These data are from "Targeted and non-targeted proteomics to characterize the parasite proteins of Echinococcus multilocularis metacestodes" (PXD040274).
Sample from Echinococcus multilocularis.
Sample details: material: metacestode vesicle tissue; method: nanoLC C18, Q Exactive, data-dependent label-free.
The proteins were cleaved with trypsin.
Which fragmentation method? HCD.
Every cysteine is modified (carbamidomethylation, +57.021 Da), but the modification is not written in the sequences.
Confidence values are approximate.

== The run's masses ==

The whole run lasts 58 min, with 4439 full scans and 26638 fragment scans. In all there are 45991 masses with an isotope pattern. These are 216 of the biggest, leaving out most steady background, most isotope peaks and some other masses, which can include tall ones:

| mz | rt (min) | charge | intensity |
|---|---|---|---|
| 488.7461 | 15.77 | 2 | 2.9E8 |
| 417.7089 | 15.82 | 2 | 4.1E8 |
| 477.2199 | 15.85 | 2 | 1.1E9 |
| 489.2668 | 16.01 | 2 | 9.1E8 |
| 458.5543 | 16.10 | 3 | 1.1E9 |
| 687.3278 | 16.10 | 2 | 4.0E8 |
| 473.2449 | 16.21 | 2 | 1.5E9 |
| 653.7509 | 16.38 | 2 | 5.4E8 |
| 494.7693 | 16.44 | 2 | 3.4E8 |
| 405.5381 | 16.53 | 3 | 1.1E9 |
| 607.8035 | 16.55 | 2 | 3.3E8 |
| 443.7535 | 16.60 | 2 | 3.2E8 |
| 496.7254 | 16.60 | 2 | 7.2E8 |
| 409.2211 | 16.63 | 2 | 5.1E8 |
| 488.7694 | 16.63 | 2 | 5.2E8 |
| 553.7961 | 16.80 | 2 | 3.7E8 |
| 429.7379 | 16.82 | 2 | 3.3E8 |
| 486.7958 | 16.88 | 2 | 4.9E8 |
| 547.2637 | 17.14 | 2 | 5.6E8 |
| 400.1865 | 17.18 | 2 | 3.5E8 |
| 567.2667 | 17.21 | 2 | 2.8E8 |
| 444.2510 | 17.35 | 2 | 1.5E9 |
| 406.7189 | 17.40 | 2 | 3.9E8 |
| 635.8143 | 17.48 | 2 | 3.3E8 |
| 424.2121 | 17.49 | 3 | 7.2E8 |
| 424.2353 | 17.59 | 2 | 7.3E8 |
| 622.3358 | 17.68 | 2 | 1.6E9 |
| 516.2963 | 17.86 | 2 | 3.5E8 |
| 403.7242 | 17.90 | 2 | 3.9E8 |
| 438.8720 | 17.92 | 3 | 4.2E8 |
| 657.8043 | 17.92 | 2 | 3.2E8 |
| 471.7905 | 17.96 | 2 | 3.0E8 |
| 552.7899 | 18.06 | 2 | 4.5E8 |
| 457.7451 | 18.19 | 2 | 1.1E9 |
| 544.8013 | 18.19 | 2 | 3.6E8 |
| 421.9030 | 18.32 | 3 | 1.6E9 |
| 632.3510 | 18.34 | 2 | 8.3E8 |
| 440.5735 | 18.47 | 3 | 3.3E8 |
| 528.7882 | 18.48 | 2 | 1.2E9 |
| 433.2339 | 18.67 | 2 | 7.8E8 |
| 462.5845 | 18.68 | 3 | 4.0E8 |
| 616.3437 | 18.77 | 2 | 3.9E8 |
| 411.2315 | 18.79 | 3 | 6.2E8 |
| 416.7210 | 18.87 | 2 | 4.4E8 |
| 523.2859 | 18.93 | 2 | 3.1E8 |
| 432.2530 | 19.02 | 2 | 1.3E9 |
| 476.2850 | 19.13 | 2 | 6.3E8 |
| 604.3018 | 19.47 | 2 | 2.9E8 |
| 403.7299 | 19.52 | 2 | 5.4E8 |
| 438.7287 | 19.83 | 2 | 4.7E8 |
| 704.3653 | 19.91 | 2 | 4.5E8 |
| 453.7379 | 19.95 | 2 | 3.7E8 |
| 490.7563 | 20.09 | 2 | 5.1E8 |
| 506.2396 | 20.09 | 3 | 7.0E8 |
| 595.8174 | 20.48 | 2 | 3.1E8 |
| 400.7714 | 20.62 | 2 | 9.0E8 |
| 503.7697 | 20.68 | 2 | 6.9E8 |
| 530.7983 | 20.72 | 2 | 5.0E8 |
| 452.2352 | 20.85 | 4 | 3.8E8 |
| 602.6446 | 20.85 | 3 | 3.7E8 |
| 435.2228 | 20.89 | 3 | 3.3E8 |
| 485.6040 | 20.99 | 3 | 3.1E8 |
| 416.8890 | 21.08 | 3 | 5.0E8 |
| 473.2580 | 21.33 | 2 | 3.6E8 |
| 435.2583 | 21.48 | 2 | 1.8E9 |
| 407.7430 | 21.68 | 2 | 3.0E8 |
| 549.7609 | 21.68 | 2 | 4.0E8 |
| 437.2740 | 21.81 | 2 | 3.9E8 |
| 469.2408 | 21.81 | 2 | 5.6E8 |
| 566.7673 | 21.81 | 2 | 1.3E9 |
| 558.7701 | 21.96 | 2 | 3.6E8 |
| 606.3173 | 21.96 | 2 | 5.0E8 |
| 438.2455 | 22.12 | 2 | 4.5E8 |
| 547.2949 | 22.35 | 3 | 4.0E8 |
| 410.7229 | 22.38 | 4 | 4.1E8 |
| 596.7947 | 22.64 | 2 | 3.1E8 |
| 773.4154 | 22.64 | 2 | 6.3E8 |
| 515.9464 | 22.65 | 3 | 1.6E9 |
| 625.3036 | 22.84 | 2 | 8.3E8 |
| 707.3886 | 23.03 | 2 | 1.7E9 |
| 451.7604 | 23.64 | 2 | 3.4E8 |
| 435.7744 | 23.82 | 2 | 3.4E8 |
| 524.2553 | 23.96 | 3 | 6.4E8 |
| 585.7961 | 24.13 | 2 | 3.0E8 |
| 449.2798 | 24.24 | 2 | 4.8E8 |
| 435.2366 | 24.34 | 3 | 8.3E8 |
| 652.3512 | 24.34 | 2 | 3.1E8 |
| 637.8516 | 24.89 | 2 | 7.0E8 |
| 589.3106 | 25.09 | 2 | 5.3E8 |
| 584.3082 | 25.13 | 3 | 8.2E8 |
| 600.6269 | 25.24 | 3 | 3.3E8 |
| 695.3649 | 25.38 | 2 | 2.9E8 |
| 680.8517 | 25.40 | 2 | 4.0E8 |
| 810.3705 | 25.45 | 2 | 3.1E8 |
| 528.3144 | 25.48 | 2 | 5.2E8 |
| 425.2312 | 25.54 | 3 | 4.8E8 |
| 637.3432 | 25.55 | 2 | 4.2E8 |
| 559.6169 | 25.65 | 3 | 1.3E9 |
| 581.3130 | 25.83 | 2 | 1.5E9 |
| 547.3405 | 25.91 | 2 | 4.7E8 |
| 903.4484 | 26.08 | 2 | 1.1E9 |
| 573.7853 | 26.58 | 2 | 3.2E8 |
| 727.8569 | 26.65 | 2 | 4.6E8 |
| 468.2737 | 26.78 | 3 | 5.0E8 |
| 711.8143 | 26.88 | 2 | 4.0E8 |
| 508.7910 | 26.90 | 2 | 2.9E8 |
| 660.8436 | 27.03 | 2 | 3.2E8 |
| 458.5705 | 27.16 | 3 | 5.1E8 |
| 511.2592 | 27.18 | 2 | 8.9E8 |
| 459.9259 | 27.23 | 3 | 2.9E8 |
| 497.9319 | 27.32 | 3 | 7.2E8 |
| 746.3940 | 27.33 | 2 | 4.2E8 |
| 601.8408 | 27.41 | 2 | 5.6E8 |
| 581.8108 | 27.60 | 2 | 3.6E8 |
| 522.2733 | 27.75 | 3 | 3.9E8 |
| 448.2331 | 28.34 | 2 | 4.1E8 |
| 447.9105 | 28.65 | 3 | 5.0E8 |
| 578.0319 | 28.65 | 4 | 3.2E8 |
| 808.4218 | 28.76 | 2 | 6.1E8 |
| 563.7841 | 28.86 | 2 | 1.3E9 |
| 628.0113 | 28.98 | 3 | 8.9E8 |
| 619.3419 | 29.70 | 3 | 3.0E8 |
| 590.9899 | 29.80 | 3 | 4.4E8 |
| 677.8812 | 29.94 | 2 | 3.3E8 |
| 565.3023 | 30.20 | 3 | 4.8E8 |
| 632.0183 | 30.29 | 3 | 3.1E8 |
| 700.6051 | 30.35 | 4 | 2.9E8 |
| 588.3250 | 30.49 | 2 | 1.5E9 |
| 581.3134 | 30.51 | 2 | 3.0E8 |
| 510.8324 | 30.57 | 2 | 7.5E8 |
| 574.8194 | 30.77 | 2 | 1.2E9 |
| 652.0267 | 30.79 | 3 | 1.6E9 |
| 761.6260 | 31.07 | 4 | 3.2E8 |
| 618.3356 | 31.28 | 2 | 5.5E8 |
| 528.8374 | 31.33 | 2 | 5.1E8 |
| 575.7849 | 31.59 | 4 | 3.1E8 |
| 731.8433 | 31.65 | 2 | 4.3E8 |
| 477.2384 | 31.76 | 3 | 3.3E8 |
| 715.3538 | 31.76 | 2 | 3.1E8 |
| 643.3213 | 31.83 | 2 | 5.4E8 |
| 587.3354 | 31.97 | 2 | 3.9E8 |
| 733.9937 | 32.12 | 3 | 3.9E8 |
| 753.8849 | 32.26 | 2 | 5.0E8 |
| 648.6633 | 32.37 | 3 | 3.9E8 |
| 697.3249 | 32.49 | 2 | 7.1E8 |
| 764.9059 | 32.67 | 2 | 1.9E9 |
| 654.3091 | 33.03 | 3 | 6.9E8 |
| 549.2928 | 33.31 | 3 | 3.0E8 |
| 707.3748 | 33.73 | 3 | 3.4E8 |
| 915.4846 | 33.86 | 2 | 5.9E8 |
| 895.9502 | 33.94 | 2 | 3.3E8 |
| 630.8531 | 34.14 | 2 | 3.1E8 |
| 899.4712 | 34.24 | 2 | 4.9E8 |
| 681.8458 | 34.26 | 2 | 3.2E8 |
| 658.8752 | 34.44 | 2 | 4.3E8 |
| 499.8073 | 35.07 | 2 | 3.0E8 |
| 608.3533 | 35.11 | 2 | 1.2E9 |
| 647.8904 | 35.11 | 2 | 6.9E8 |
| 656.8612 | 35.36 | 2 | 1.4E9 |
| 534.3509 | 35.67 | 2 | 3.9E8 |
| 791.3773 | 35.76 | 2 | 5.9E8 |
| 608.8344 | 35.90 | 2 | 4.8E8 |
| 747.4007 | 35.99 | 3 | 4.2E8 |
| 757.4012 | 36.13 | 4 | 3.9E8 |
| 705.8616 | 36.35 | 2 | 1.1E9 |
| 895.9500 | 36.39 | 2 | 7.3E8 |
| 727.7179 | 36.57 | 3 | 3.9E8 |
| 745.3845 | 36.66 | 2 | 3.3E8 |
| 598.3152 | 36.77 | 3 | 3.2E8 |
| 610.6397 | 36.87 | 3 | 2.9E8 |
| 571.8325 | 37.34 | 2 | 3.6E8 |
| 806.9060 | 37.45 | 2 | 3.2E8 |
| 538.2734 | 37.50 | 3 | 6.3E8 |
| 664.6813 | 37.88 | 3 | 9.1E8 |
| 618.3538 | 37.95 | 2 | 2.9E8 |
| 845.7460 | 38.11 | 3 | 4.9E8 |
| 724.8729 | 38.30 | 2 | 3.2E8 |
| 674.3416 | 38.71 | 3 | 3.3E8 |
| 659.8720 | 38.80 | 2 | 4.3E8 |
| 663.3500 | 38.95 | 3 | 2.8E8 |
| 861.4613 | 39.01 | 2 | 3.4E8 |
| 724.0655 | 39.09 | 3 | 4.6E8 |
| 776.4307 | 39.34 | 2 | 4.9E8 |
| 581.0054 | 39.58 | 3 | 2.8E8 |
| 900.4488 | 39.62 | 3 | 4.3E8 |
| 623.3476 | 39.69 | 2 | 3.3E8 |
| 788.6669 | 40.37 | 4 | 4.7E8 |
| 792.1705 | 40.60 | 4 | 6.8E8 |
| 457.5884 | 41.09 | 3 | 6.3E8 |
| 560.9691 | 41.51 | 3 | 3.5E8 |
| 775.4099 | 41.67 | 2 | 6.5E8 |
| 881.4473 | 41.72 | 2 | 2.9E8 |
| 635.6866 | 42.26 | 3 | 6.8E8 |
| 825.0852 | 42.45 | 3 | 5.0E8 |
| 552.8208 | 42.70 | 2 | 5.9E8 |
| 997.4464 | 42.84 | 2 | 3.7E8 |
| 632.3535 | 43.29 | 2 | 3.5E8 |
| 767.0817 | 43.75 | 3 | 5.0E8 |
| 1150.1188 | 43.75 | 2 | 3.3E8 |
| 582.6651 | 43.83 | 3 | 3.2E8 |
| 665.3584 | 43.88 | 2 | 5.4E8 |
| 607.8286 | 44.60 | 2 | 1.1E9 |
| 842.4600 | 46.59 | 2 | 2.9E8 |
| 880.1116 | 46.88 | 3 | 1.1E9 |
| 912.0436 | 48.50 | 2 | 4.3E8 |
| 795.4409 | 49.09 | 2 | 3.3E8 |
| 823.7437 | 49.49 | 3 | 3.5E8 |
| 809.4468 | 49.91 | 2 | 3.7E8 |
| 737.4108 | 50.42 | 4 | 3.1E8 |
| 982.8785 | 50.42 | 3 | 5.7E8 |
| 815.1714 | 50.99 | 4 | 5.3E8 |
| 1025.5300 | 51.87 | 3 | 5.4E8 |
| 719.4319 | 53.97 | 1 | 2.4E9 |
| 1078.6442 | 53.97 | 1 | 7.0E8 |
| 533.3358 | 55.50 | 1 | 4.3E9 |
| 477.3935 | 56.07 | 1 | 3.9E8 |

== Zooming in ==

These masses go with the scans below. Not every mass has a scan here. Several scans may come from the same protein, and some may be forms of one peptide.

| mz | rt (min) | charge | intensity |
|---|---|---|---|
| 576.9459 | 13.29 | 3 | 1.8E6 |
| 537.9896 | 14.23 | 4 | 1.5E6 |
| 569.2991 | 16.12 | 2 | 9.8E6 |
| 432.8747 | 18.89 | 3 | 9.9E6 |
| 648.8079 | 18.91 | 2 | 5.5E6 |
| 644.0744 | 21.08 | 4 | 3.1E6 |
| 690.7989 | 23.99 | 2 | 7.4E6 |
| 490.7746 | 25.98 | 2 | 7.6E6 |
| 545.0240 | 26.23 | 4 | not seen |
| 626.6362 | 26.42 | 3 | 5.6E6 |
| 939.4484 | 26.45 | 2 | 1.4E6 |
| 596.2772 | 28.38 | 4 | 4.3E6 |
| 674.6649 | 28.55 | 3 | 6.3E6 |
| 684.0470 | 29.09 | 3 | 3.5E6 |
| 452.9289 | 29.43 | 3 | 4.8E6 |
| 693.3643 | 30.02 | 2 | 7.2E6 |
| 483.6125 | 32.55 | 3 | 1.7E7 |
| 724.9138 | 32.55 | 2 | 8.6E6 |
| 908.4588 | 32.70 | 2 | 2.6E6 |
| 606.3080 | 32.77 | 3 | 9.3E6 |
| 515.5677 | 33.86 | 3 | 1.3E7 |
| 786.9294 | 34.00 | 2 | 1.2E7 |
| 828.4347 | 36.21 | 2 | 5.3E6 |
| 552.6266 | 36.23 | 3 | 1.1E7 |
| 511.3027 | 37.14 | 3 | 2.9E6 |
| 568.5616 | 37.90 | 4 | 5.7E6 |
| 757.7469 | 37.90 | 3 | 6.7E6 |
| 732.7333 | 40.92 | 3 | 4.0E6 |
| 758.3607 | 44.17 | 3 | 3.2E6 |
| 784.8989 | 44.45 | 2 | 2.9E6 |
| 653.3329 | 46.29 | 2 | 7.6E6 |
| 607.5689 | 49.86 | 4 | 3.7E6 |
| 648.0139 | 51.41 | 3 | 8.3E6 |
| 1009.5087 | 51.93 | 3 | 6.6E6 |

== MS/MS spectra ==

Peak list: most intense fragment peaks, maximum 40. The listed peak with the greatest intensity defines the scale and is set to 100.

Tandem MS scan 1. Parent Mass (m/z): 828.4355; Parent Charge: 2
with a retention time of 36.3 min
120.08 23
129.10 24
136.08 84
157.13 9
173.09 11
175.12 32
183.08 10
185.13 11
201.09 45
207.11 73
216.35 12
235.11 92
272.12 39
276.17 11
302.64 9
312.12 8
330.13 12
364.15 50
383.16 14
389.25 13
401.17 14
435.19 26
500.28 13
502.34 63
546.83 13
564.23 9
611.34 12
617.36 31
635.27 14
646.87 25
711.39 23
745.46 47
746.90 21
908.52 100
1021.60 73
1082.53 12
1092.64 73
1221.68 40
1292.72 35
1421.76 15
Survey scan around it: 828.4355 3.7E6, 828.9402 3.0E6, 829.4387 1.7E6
Candidate: YAEAEALYKDILTR
Confidence: 0.99
Marked peaks: 136.08 (imm(Y)) | 157.13 (internal AL-CO) | 173.09 (internal AE-CO) | 175.12 (y1) | 183.08 (internal AE-H2O) | 185.13 (internal AL) | 201.09 (internal AE) | 207.11 (a2) | 235.11 (b2) | 272.12 (internal AEA) | 276.17 (y2) | 312.12 (internal EAE-H2O) | 330.13 (internal EAE) | 364.15 (b3) | 389.25 (y3) | 401.17 (internal AEAE) | 435.19 (b4) | 502.34 (y4) | 546.83 (y9²⁺) | 564.23 (b5) | 611.34 (y10²⁺) | 617.36 (y5) | 635.27 (b6) | 646.87 (y11²⁺) | 711.39 (y12²⁺) | 745.46 (y6) | 746.90 (y13²⁺) | 908.52 (y7) | 1021.60 (y8) | 1092.64 (y9) | 1221.68 (y10) | 1292.72 (y11) | 1421.76 (y12)

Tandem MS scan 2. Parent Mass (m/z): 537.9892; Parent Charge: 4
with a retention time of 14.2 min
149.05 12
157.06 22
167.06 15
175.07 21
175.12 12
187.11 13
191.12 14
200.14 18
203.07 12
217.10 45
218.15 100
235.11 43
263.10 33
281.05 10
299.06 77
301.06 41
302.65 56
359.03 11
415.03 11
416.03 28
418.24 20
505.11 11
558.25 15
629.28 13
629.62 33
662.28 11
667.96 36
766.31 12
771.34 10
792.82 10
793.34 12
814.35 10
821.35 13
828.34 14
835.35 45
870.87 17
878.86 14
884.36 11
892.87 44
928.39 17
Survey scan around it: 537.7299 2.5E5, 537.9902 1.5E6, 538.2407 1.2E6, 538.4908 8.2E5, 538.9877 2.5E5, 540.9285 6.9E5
Candidate: FDSERQEAAHRDCEAEAK
Confidence: 0.90
Marked peaks: 200.14 (y2-H2O) | 218.15 (y2) | 235.11 (a2) | 263.10 (b2) | 418.24 (y4) | 558.25 (y9²⁺) | 629.28 (y11²⁺) | 629.62 (y16³⁺) | 667.96 (y17³⁺) | 793.34 (b13-NH3²⁺) | 892.87 (b15-H2O²⁺)

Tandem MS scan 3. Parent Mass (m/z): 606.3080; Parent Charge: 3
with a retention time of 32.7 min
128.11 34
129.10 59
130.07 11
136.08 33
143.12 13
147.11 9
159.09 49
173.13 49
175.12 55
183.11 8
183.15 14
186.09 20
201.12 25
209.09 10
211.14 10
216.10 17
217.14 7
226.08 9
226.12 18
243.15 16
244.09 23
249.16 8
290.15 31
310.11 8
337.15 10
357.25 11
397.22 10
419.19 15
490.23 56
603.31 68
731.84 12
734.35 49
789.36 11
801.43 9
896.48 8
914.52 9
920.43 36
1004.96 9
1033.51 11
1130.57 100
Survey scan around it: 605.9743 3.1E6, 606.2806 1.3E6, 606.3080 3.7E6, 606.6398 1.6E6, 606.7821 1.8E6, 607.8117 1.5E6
Candidate: VTNENKPIWMLAEDR via the M+1 peak
Confidence: 0.99
Marked peaks: 159.09 (imm(W)) | 173.13 (a2) | 175.12 (y1) | 183.11 (b2-H2O) | 183.15 (internal PI-CO) | 201.12 (b2) | 211.14 (internal PI) | 216.10 (internal TN) | 226.08 (internal NE-H2O) | 243.15 (internal NK) | 244.09 (internal NE) | 290.15 (y2) | 397.22 (internal PIW) | 419.19 (y3) | 490.23 (y4) | 603.31 (y5) | 734.35 (y6) | 896.48 (b8) | 920.43 (y7) | 1033.51 (y8) | 1130.57 (y9)

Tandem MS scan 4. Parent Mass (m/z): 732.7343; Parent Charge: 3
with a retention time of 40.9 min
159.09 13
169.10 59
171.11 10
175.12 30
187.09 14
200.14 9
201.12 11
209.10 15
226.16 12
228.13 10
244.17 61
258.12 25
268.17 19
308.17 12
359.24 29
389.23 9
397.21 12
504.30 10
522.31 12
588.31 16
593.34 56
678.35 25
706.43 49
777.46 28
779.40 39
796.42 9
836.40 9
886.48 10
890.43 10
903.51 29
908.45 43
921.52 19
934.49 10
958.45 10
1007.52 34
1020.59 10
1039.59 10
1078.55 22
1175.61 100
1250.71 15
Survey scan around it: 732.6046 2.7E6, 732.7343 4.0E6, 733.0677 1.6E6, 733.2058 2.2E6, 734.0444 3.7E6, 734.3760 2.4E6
Candidate: AHVTLALASGVPAVETGFDALR via the M+1 peak
Confidence: 0.99
Marked peaks: 169.10 (internal PA) | 171.11 (internal AV) | 175.12 (y1) | 201.12 (internal VT) | 209.10 (b2) | 268.17 (internal VPA) | 308.17 (b3) | 359.24 (y3) | 389.23 (b8²⁺) | 397.21 (internal PAVE) | 504.30 (b5-H2O) | 522.31 (b5) | 588.31 (y11²⁺) | 593.34 (b6) | 678.35 (y6) | 706.43 (b7) | 777.46 (b8) | 779.40 (y7) | 903.51 (b10-H2O) | 908.45 (y8) | 921.52 (b10) | 1007.52 (y9) | 1020.59 (b11) | 1078.55 (y10) | 1175.61 (y11)

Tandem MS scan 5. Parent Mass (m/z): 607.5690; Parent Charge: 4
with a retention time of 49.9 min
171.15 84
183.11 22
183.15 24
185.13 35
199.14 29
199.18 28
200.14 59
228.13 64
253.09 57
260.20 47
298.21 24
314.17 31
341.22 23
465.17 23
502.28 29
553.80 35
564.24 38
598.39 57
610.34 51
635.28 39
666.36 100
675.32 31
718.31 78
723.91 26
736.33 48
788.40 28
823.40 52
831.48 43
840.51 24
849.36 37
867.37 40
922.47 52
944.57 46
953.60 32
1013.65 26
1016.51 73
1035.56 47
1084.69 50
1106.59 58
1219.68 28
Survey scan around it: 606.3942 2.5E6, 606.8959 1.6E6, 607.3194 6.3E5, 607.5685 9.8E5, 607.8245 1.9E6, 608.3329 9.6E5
Candidate: DHPDVATMLNILALVYRDQNK via the M+1 peak
Confidence: 0.99
Marked peaks: 185.13 (internal LA) | 200.14 (internal LN-CO) | 228.13 (internal LN) | 253.09 (b2) | 298.21 (internal ILA) | 341.22 (internal LNI) | 465.17 (b4) | 553.80 (y9²⁺) | 564.24 (b5) | 610.34 (y10²⁺) | 635.28 (b6) | 718.31 (b7-H2O) | 723.91 (y12²⁺) | 736.33 (b7) | 849.36 (b8-H2O) | 867.37 (b8) | 922.47 (y7) | 1035.56 (y8) | 1106.59 (y9) | 1219.68 (y10)

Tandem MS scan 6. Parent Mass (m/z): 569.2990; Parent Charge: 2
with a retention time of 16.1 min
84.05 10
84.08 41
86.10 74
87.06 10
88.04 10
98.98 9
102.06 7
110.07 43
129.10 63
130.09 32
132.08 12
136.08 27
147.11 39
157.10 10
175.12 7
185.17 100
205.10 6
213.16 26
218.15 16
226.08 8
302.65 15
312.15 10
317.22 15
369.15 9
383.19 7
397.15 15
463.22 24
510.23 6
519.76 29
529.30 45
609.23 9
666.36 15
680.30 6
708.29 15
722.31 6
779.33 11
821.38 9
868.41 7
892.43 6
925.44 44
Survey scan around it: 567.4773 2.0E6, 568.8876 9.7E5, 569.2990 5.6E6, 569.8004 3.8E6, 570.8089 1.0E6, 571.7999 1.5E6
Candidate: VLGSDHPDVAK
Confidence: 0.99
Marked peaks: 84.08 (imm(K-NH3)) | 86.10 (imm(L/I)) | 88.04 (imm(D)) | 110.07 (imm(H)) | 129.10 (y1-H2O) | 130.09 (y1-NH3) | 147.11 (y1) | 185.17 (a2) | 213.16 (b2) | 218.15 (y2) | 312.15 (internal PDV) | 317.22 (y3) | 383.19 (internal PDVA) | 397.15 (internal GSDH) | 463.22 (y9²⁺) | 519.76 (y10²⁺) | 529.30 (y5) | 666.36 (y6) | 821.38 (b8) | 868.41 (y8) | 925.44 (y9)

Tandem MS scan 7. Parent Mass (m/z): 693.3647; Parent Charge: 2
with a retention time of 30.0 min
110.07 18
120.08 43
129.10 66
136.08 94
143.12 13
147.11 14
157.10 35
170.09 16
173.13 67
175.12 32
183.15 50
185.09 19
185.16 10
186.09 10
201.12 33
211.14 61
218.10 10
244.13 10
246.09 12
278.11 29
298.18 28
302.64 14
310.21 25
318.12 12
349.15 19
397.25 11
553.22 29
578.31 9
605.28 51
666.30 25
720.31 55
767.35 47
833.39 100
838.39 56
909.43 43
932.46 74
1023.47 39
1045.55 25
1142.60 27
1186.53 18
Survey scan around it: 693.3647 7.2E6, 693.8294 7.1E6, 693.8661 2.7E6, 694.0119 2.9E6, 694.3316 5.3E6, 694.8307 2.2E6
Candidate: GVSPLVIDNANMR
Confidence: 0.99
Marked peaks: 129.10 (a2) | 157.10 (b2) | 175.12 (y1) | 244.13 (b3) | 298.18 (internal SPL) | 310.21 (internal PLV) | 397.25 (internal VSPL) | 605.28 (y5) | 720.31 (y6) | 833.39 (y7) | 932.46 (y8) | 1045.55 (y9) | 1142.60 (y10)
Likely interfering peptide: SLYNAATLSMCR (2+), giving 201.12 (b2) | 553.22 (y4) | 666.30 (y5) | 767.35 (y6) | 838.39 (y7) | 909.43 (y8) | 1023.47 (y9) | 1186.53 (y10)

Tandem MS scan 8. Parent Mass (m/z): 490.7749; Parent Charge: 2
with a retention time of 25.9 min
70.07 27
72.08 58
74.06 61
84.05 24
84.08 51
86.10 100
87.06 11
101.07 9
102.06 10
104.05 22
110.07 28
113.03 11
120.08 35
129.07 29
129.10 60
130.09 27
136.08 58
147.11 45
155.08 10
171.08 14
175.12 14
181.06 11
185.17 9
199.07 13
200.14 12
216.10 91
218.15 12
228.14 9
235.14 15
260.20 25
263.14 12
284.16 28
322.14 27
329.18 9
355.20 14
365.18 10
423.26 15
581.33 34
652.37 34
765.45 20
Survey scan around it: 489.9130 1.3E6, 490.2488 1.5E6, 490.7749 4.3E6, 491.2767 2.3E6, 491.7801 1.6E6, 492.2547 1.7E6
Candidate: TNLASAYLK
Confidence: 0.99
Marked peaks: 74.06 (a1) | 84.08 (imm(K-NH3)) | 86.10 (imm(L/I)) | 87.06 (imm(N)) | 129.10 (y1-H2O) | 130.09 (y1-NH3) | 136.08 (imm(Y)) | 147.11 (y1) | 199.07 (b2-NH3) | 200.14 (internal NL-CO) | 216.10 (b2) | 228.14 (internal NL) | 260.20 (y2) | 322.14 (internal SAY) | 329.18 (b3) | 423.26 (y3) | 581.33 (y5) | 652.37 (y6) | 765.45 (y7)

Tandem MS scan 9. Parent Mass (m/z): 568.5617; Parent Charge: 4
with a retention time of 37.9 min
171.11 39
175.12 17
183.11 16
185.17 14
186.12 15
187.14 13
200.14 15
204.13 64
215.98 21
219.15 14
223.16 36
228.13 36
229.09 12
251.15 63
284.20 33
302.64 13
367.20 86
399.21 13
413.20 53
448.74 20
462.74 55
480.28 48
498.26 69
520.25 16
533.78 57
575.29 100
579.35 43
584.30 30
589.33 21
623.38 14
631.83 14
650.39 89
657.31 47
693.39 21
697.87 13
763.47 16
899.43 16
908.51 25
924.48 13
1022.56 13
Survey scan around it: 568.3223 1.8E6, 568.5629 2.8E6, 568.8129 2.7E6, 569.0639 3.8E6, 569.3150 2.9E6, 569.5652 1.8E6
Candidate: HLGPDHPAVAATLNNLAVLYGK
Confidence: 0.99
Marked peaks: 171.11 (internal LG) | 186.12 (y2-H2O) | 200.14 (internal LN-CO) | 204.13 (y2) | 223.16 (a2) | 228.13 (internal LN) | 229.09 (internal NN) | 251.15 (b2) | 284.20 (internal LAV) | 367.20 (y3) | 413.20 (b8²⁺) | 462.74 (b9²⁺) | 480.28 (y4) | 498.26 (b10²⁺) | 520.25 (b5) | 533.78 (b11²⁺) | 575.29 (b12-H2O²⁺) | 579.35 (y5) | 584.30 (b12²⁺) | 631.83 (b13-H2O²⁺) | 650.39 (y6) | 657.31 (b6) | 697.87 (b14²⁺) | 763.47 (y7) | 924.48 (b9)

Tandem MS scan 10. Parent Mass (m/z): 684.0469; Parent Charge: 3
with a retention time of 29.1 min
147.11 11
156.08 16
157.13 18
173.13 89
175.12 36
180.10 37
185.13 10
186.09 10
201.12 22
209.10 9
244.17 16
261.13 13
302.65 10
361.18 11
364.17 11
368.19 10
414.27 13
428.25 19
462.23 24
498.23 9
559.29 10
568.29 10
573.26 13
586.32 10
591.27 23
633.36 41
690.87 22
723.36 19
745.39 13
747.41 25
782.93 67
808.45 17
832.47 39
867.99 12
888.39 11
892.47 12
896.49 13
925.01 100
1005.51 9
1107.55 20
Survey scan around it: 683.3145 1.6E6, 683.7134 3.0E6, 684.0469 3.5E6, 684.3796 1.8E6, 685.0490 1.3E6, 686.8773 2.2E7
Candidate: SLGGAVAIDLSTRPGVATHAR via the M+1 peak
Confidence: 0.99
Marked peaks: 157.13 (internal AI-CO) | 173.13 (a2) | 175.12 (y1) | 185.13 (internal AI) | 186.09 (internal GGA) | 201.12 (b2) | 209.10 (internal HA) | 368.19 (b5-H2O) | 633.36 (y12²⁺) | 690.87 (y13²⁺) | 747.41 (y14²⁺) | 782.93 (y15²⁺) | 808.45 (y8) | 832.47 (y16²⁺) | 867.99 (y17²⁺) | 896.49 (y18²⁺) | 925.01 (y19²⁺)

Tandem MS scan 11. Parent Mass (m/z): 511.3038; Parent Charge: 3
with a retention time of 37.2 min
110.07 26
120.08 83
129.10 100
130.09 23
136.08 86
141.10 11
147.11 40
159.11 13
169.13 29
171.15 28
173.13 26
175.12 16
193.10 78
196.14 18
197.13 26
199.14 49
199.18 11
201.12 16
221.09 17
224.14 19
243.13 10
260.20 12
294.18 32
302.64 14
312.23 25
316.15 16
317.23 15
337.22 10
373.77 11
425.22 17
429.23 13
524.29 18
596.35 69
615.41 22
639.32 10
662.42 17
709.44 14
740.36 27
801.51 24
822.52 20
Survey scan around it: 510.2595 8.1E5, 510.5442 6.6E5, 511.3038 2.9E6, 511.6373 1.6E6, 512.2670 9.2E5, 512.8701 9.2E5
Candidate: QLLKPVITDVMFK
Confidence: 0.99
Marked peaks: 120.08 (imm(F)) | 129.10 (y1-H2O) | 130.09 (y1-NH3) | 147.11 (y1) | 224.14 (b2-H2O) | 294.18 (y2) | 316.15 (internal TDV) | 337.22 (b3-H2O) | 425.22 (y3) | 429.23 (internal VITD) | 524.29 (y4) | 639.32 (y5) | 662.42 (b6-NH3) | 740.36 (y6)

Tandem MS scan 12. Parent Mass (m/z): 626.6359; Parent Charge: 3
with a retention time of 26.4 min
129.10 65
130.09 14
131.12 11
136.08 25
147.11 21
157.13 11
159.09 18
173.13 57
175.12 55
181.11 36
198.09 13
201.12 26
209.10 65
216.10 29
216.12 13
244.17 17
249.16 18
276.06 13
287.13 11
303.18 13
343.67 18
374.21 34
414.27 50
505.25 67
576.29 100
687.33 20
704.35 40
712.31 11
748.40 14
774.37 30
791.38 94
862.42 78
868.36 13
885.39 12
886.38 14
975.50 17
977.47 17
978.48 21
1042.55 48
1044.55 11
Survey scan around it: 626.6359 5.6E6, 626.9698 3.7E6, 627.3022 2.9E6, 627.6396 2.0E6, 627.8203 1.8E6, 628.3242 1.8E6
Candidate: QNGKWDSSLASQAMAQR
Confidence: 0.99
Marked peaks: 159.09 (imm(W)) | 173.13 (internal SL-CO) | 175.12 (y1) | 201.12 (internal SL) | 287.13 (internal ASQ) | 303.18 (y2) | 374.21 (y3) | 505.25 (y4) | 576.29 (y5) | 687.33 (b13²⁺) | 704.35 (y6) | 712.31 (b6-NH3) | 791.38 (y7) | 862.42 (y8) | 885.39 (b8-H2O) | 886.38 (b8-NH3) | 975.50 (y9)

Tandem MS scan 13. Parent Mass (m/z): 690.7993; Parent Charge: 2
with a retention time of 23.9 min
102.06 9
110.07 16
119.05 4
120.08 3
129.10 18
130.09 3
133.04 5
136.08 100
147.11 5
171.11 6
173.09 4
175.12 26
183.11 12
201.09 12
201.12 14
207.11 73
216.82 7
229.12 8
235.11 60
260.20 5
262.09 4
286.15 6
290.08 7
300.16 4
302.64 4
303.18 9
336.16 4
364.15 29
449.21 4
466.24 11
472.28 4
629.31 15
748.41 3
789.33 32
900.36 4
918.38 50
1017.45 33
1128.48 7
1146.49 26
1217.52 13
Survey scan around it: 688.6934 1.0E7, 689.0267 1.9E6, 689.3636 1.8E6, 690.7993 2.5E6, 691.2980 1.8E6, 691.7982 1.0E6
Candidate: YAEVECYYQR
Confidence: 0.99
Marked peaks: 102.06 (imm(E)) | 133.04 (imm(C(cam))) | 136.08 (imm(Y)) | 173.09 (internal AE-CO) | 175.12 (y1) | 201.09 (internal AE) | 201.12 (internal EV-CO) | 207.11 (a2) | 229.12 (internal EV) | 235.11 (b2) | 262.09 (internal EC-CO) | 286.15 (y2-NH3) | 290.08 (internal EC) | 300.16 (internal AEV) | 303.18 (y2) | 336.16 (a3) | 364.15 (b3) | 449.21 (y3-NH3) | 466.24 (y3) | 629.31 (y4) | 789.33 (y5) | 900.36 (y6-H2O) | 918.38 (y6) | 1017.45 (y7) | 1128.48 (y8-H2O) | 1146.49 (y8) | 1217.52 (y9)

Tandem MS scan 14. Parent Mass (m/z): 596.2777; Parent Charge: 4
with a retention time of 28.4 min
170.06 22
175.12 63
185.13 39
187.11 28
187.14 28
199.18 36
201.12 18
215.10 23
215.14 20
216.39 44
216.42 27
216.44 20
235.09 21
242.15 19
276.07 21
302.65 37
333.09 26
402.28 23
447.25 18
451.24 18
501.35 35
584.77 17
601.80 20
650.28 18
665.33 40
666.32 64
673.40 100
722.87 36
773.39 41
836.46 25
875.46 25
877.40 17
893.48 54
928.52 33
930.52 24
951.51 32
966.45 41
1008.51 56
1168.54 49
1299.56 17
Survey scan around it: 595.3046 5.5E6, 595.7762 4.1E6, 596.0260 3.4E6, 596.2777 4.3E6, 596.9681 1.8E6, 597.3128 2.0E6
Candidate: LAEGNHATTWMCDGYGDVVKR via the M+2 peak
Confidence: 0.99
Marked peaks: 175.12 (y1) | 185.13 (b2) | 187.11 (internal DV-CO) | 215.10 (internal DV) | 276.07 (internal CD) | 333.09 (internal CDG) | 402.28 (y3) | 447.25 (y8²⁺) | 501.35 (y4) | 584.77 (y10²⁺) | 673.40 (y6) | 836.46 (y7) | 875.46 (y8-H2O) | 893.48 (y8) | 1008.51 (y9) | 1168.54 (y10)

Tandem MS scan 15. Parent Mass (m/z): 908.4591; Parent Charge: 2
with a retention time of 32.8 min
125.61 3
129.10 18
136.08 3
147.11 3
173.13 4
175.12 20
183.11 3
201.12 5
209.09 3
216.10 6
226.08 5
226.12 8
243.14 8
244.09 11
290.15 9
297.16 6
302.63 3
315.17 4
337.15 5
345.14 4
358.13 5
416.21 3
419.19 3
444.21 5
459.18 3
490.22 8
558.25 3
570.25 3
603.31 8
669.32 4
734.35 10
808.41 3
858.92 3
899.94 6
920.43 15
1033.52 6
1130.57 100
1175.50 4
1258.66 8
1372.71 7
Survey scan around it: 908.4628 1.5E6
Candidate: VTNENKPIWMLAEDR
Confidence: 0.99
Marked peaks: 173.13 (a2) | 175.12 (y1) | 183.11 (b2-H2O) | 201.12 (b2) | 216.10 (internal TN) | 226.08 (internal NE-H2O) | 243.14 (internal NK) | 244.09 (internal NE) | 290.15 (y2) | 297.16 (b3-H2O) | 315.17 (b3) | 345.14 (internal TNE) | 358.13 (internal NEN) | 416.21 (a4) | 419.19 (y3) | 444.21 (b4) | 459.18 (internal TNEN) | 490.22 (y4) | 558.25 (b5) | 603.31 (y5) | 669.32 (b6-NH3) | 734.35 (y6) | 808.41 (y13²⁺) | 858.92 (y14²⁺) | 899.94 (p-NH3²⁺) | 920.43 (y7) | 1033.52 (y8) | 1130.57 (y9) | 1258.66 (y10) | 1372.71 (y11)

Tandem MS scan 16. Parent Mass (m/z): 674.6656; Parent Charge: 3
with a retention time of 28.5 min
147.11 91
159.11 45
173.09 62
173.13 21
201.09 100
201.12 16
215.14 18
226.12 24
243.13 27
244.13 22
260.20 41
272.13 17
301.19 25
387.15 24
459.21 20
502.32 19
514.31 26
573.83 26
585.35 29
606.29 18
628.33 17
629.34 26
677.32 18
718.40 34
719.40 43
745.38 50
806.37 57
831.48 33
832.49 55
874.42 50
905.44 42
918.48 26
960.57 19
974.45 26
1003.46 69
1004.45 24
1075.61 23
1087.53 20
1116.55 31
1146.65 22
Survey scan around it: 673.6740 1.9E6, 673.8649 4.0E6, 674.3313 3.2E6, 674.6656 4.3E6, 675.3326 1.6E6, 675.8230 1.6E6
Candidate: SGKFDAAEVIEECAGRPGK via the M+1 peak
Confidence: 0.99
Marked peaks: 147.11 (y1) | 272.13 (internal AAE) | 301.19 (y3) | 387.15 (internal DAAE) | 514.31 (y5) | 585.35 (y6) | 606.29 (b6) | 677.32 (b7) | 745.38 (y7) | 806.37 (b8) | 874.42 (y8) | 905.44 (b9) | 1003.46 (y9) | 1116.55 (y10)

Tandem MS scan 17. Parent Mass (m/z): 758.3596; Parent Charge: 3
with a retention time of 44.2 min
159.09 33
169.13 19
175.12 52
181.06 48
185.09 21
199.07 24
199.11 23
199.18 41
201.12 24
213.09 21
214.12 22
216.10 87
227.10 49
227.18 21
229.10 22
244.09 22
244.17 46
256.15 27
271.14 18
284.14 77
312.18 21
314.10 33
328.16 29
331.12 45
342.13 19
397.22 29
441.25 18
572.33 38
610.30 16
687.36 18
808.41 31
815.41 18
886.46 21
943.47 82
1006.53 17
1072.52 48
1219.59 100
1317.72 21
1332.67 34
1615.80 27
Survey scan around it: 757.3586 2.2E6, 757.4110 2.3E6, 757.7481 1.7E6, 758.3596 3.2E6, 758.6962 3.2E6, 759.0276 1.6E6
Candidate: SQDPETPWIFEGAQDFLHR
Confidence: 0.99
Marked peaks: 159.09 (imm(W)) | 175.12 (y1) | 185.09 (internal DP-CO) | 199.07 (b2-NH3) | 199.11 (internal TP) | 213.09 (internal DP) | 216.10 (b2) | 227.10 (internal PE) | 244.09 (internal QD) | 256.15 (internal PW-CO) | 284.14 (internal PW) | 312.18 (y2) | 314.10 (b3-NH3) | 331.12 (b3) | 342.13 (internal DPE) | 397.22 (internal PWI) | 572.33 (y4) | 610.30 (y10²⁺) | 687.36 (y5) | 808.41 (y13²⁺) | 815.41 (y6) | 886.46 (y7) | 943.47 (y8) | 1072.52 (y9) | 1219.59 (y10) | 1332.67 (y11) | 1615.80 (y13)

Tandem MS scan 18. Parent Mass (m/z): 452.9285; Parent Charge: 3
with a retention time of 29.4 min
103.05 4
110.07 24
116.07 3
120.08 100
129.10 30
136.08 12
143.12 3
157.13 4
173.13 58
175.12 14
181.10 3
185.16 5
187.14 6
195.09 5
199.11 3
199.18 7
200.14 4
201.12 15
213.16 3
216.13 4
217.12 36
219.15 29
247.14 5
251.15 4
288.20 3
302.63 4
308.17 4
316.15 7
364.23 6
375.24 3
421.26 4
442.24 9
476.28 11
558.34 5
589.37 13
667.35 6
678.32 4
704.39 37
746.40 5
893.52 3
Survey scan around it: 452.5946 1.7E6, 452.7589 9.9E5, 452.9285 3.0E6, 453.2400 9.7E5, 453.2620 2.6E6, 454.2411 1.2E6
Candidate: FVLLHGLSGSKPT via the M+1 peak
Confidence: 0.60
Marked peaks: 110.07 (imm(H)) | 120.08 (imm(F)) | 173.13 (internal LS-CO) | 185.16 (internal VL-CO) | 195.09 (internal HG) | 199.11 (y2-H2O) | 201.12 (internal LS) | 213.16 (internal VL) | 216.13 (internal SK) | 217.12 (y2) | 219.15 (a2) | 247.14 (b2) | 251.15 (internal LH) | 308.17 (internal LHG) | 364.23 (internal LLH) | 421.26 (internal LLHG) | 442.24 (y9²⁺) | 746.40 (y8)

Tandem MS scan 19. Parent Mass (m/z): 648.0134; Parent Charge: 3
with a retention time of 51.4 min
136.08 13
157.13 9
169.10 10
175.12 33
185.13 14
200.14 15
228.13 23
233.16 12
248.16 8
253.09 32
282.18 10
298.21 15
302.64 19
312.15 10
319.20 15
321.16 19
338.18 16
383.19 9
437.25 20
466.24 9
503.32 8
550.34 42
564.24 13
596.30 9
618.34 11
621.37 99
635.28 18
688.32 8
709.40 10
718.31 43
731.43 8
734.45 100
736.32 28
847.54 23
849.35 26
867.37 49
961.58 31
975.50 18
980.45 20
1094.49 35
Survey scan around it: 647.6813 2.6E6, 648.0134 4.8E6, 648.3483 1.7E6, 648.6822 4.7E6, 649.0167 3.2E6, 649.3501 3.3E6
Candidate: DHPDVATMLNILALVYR via the M+1 peak
Confidence: 0.99
Marked peaks: 136.08 (imm(Y)) | 157.13 (internal LA-CO) | 175.12 (y1) | 185.13 (internal LA) | 200.14 (internal LN-CO) | 228.13 (internal LN) | 253.09 (b2) | 298.21 (internal ILA) | 312.15 (internal PDV) | 321.16 (y2-NH3) | 338.18 (y2) | 383.19 (internal PDVA) | 437.25 (y3) | 550.34 (y4) | 564.24 (b5) | 621.37 (y5) | 635.28 (b6) | 718.31 (b7-H2O) | 734.45 (y6) | 736.32 (b7) | 847.54 (y7) | 849.35 (b8-H2O) | 867.37 (b8) | 961.58 (y8) | 980.45 (b9) | 1094.49 (b10)

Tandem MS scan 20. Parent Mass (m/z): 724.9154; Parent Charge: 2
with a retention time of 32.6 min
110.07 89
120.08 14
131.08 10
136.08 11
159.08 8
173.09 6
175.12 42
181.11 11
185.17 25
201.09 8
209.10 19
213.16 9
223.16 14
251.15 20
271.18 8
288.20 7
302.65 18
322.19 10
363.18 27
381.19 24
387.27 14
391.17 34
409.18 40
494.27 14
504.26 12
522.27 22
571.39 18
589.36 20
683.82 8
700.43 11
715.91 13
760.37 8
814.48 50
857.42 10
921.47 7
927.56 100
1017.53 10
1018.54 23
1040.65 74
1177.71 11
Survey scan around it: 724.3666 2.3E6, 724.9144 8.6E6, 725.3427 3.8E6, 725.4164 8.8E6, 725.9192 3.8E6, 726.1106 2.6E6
Candidate: EAAHLLNEALVIR
Confidence: 0.99
Marked peaks: 110.07 (imm(H)) | 173.09 (a2) | 175.12 (y1) | 181.11 (internal AH-CO) | 185.17 (internal LV-CO) | 201.09 (b2) | 209.10 (internal AH) | 213.16 (internal LV) | 223.16 (internal HL-CO) | 251.15 (internal HL) | 271.18 (y2-NH3) | 288.20 (y2) | 322.19 (internal AHL) | 381.19 (a4) | 387.27 (y3) | 391.17 (b4-H2O) | 409.18 (b4) | 494.27 (a5) | 504.26 (b5-H2O) | 522.27 (b5) | 571.39 (y5) | 589.36 (y10²⁺) | 700.43 (y6) | 715.91 (p-H2O²⁺) | 814.48 (y7) | 927.56 (y8) | 1040.65 (y9) | 1177.71 (y10)

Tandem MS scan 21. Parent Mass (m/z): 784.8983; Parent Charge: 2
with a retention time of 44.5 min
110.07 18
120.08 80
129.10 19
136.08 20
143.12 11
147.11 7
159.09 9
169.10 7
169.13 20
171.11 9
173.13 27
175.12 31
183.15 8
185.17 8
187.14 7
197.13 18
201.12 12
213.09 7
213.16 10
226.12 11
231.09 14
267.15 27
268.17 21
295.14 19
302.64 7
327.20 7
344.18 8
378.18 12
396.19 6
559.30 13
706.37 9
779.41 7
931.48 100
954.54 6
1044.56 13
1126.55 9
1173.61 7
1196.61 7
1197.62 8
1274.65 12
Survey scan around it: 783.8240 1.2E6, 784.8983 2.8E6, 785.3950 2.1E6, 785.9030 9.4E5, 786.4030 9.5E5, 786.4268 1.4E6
Candidate: FFTELPQFPTWR
Confidence: 0.99
Marked peaks: 120.08 (imm(F)) | 159.09 (imm(W)) | 175.12 (y1) | 226.12 (internal PQ) | 267.15 (a2) | 295.14 (b2) | 344.18 (internal TEL) | 378.18 (b3-H2O) | 396.19 (b3) | 559.30 (y4) | 706.37 (y5) | 931.48 (y7) | 1044.56 (y8) | 1173.61 (y9) | 1274.65 (y10)

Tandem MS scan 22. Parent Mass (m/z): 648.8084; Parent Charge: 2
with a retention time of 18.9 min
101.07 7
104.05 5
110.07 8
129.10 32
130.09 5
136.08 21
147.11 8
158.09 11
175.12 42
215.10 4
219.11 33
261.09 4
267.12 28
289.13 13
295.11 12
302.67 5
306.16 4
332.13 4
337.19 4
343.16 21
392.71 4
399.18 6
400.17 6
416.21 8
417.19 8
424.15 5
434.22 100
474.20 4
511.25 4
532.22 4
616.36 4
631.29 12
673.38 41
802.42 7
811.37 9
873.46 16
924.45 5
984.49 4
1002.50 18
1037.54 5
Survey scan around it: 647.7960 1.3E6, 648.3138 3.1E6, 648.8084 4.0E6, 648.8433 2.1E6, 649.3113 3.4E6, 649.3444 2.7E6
Candidate: YMEAEPLCKR
Confidence: 0.99
Marked peaks: 104.05 (imm(M)) | 136.08 (imm(Y)) | 158.09 (y1-NH3) | 175.12 (y1) | 261.09 (internal ME) | 267.12 (a2) | 289.13 (internal CK) | 295.11 (b2) | 332.13 (internal MEA) | 337.19 (y5²⁺) | 392.71 (y6-H2O²⁺) | 424.15 (b3) | 673.38 (y5) | 802.42 (y6) | 873.46 (y7) | 984.49 (y8-H2O) | 1002.50 (y8)
Likely interfering peptide: KMLIHYNSYK (2+), giving 147.11 (y1) | 511.25 (y4) | 811.37 (y6) | 924.45 (y7) | 1037.54 (y8)

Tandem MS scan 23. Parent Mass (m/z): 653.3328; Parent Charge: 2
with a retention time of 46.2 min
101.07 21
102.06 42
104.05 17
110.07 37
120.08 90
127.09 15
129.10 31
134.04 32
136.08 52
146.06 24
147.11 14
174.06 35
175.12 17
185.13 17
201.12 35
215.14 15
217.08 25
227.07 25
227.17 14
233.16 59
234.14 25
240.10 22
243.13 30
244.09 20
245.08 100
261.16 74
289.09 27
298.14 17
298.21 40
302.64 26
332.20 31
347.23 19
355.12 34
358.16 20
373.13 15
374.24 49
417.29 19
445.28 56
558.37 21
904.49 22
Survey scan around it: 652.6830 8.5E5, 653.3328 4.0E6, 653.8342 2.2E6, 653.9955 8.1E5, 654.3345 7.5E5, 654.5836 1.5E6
Candidate: [Acetyl]-MDLSLDEIISK
Confidence: 0.90
Marked peaks: 102.06 (imm(E)) | 104.05 (imm(M)) | 129.10 (y1-H2O) | 146.06 (a1) | 147.11 (y1) | 174.06 (b1) | 234.14 (y2) | 289.09 (b2) | 347.23 (y3) | 904.49 (y8)

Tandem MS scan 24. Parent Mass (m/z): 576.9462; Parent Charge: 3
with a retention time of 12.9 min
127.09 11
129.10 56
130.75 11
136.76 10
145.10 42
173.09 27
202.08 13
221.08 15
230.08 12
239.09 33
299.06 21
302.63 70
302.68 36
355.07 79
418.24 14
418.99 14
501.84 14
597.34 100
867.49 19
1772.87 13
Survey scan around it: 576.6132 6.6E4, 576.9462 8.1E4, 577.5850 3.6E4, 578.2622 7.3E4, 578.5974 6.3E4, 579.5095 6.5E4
Candidate: no reliable match

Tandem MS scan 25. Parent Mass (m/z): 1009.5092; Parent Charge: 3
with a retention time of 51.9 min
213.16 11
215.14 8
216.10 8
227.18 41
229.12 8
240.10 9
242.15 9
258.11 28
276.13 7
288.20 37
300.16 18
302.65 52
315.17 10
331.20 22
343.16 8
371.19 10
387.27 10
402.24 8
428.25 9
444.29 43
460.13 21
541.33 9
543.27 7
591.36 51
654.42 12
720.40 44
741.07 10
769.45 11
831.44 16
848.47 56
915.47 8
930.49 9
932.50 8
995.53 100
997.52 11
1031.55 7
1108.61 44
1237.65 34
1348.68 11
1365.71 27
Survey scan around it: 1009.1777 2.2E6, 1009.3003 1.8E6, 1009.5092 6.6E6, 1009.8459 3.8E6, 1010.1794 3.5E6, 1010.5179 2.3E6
Candidate: ILISNLDYGVNDDDIQELFQEFGVLR via the M+1 peak
Confidence: 0.85
Close rivals: ILISNLDYGVN[Deamidated]DDDIQELFQEFGVLR - 0.10
Deamidation and a 13C precursor both add about 1 Da.
Marked peaks (top candidate): 213.16 (internal VL) | 227.18 (b2) | 229.12 (internal LD) | 240.10 (internal QE-H2O) | 242.15 (internal IQ) | 258.11 (internal QE) | 276.13 (internal FQ) | 288.20 (y2) | 315.17 (internal ISN) | 343.16 (internal NLD) | 371.19 (internal IQE) | 387.27 (y3) | 428.25 (internal LISN) | 444.29 (y4) | 460.13 (internal NDDD) | 541.33 (b5) | 591.36 (y5) | 654.42 (b6) | 720.40 (y6) | 769.45 (b7) | 831.44 (y7-NH3) | 848.47 (y7) | 932.50 (b8) | 995.53 (y8) | 1108.61 (y9) | 1237.65 (y10) | 1348.68 (y11-NH3) | 1365.71 (y11)

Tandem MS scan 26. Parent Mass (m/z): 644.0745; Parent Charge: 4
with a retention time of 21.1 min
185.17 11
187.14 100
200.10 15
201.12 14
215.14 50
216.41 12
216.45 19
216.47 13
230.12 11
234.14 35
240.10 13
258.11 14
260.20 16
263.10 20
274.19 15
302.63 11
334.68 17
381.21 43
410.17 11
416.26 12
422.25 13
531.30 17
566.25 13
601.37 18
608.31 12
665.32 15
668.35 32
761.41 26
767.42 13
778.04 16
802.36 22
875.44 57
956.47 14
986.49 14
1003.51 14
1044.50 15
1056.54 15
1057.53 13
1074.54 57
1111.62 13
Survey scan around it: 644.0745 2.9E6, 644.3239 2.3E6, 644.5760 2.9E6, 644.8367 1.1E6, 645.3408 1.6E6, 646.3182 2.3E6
Candidate: DLGNISSDIQDLQIRSMNMHQR via the M+2 peak
Confidence: 0.40
Marked peaks: 201.12 (a2) | 802.36 (b8) | 986.49 (y16²⁺)

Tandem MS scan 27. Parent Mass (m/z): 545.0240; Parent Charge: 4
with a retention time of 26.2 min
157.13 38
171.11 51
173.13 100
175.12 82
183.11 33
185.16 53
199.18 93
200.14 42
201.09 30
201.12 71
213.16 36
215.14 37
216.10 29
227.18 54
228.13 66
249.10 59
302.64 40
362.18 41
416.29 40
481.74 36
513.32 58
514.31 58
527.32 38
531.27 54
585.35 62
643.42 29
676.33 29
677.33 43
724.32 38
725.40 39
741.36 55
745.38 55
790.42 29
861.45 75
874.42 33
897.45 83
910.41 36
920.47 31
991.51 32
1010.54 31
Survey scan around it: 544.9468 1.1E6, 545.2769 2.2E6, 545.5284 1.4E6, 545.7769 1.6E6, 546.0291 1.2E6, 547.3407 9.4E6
Candidate: RSGKFDAAEVIEECAGRPGK
Confidence: 0.90
Marked peaks: 481.74 (b9²⁺) | 514.31 (y5) | 531.27 (b10²⁺) | 585.35 (y6) | 745.38 (y7) | 874.42 (y8)

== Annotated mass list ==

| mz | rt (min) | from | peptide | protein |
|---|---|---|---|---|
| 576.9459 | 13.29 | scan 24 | unlabelled | - |
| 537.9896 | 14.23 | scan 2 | FDSERQEAAHRDCEAEAK | 2',3'-cyclic-nucleotide 3'-phosphodiesterase (A0A068XUL0) |
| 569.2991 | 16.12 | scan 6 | VLGSDHPDVAK | Kinesin light chain (A0A087W1F0) |
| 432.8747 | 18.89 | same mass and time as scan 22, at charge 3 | YMEAEPLCKR | Kinesin light chain (A0A087W1F0) |
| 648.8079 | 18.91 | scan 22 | YMEAEPLCKR | Kinesin light chain (A0A087W1F0) |
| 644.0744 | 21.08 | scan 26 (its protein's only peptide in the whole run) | DLGNISSDIQDLQIRSMNMHQR via the M+2 peak (only a guess) | Vacuolar protein sorting-associated protein 52 homolog (A0A068YB63), if the peptide is right (rests on one peptide) |
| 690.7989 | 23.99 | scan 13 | YAEVECYYQR | Kinesin light chain (A0A087W1F0) |
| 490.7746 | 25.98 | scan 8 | TNLASAYLK | Kinesin light chain (A0A087W1F0) |
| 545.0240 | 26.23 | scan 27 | RSGKFDAAEVIEECAGRPGK | Kinesin light chain (A0A087W1F0) |
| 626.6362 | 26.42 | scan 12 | QNGKWDSSLASQAMAQR | Kinesin light chain (A0A087W1F0) |
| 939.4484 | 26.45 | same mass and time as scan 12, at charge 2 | QNGKWDSSLASQAMAQR | Kinesin light chain (A0A087W1F0) |
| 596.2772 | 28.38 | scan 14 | LAEGNHATTWMCDGYGDVVKR via the M+2 peak | Protein ABHD13 (A0A068XYB8) |
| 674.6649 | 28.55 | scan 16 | SGKFDAAEVIEECAGRPGK via the M+1 peak | Kinesin light chain (A0A087W1F0) |
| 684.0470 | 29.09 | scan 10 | SLGGAVAIDLSTRPGVATHAR via the M+1 peak | Protein ABHD13 (A0A068XYB8) |
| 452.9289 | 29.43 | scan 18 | FVLLHGLSGSKPT via the M+1 peak (uncertain) | Protein ABHD13 (A0A068XYB8), if the peptide is right |
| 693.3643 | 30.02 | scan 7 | GVSPLVIDNANMR | 2',3'-cyclic-nucleotide 3'-phosphodiesterase (A0A068XUL0) |
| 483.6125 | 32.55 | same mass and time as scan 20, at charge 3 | EAAHLLNEALVIR | Kinesin light chain (A0A087W1F0) |
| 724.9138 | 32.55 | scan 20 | EAAHLLNEALVIR | Kinesin light chain (A0A087W1F0) |
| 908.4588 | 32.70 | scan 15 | VTNENKPIWMLAEDR | Kinesin light chain (A0A087W1F0) |
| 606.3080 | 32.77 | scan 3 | VTNENKPIWMLAEDR via the M+1 peak | Kinesin light chain (A0A087W1F0) |
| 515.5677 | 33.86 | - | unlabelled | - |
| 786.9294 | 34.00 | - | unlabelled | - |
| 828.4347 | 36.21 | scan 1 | YAEAEALYKDILTR | Kinesin light chain (A0A087W1F0) |
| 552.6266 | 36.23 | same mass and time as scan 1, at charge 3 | YAEAEALYKDILTR | Kinesin light chain (A0A087W1F0) |
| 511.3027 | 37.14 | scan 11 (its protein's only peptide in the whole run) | QLLKPVITDVMFK | Protein tyrosine phosphatase type IVA 3 (A0A068Y8P0) (rests on one peptide) |
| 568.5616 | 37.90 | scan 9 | HLGPDHPAVAATLNNLAVLYGK | Kinesin light chain (A0A087W1F0) |
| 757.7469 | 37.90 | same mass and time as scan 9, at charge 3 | HLGPDHPAVAATLNNLAVLYGK | Kinesin light chain (A0A087W1F0) |
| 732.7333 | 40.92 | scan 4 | AHVTLALASGVPAVETGFDALR via the M+1 peak | 2',3'-cyclic-nucleotide 3'-phosphodiesterase (A0A068XUL0) |
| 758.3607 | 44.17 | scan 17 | SQDPETPWIFEGAQDFLHR | Protein ABHD13 (A0A068XYB8) |
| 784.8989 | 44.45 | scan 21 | FFTELPQFPTWR | Protein ABHD13 (A0A068XYB8) |
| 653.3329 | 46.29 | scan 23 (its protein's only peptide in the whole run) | [Acetyl]-MDLSLDEIISK | RNA and export factor binding protein 2 (A0A087VYG7) (rests on one peptide) |
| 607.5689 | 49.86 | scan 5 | DHPDVATMLNILALVYRDQNK via the M+1 peak | Kinesin light chain (A0A087W1F0) |
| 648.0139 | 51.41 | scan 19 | DHPDVATMLNILALVYR via the M+1 peak | Kinesin light chain (A0A087W1F0) |
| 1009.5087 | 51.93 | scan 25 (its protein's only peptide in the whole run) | ILISNLDYGVNDDDIQELFQEFGVLR via the M+1 peak | RNA and export factor binding protein 2 (A0A087VYG7) (rests on one peptide) |

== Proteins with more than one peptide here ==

- Scans 1, 3, 5, 6, 8, 9, 12, 13, 15, 16, 19, 20, 22 and 27: 13 peptides of Kinesin light chain (EmuJ_000211900, A0A087W1F0). These scans cover residues 229-249, 252-264, 267-288, 292-301, 309-319, 334-343, 364-372, 376-389, 398-429 and 451-470 of its 485 residues.
- Scans 2, 4 and 7: 3 peptides of 2',3'-cyclic-nucleotide 3'-phosphodiesterase (EmuJ_001200600, A0A068XUL0). These scans cover residues 122-139, 145-157 and 401-422 of its 480 residues.
- Scans 10, 14, 17 and 21: 4 peptides of Protein ABHD13 (EmuJ_001178900, A0A068XYB8). These scans cover residues 121-132, 246-266, 353-371 and 379-399 of its 412 residues. Scan 18 may belong here too.
- Scans 23 and 25: 2 peptides of RNA and export factor binding protein 2 (EmuJ_000091500, A0A087VYG7). These scans cover residues 1-11 and 71-96 of its 254 residues.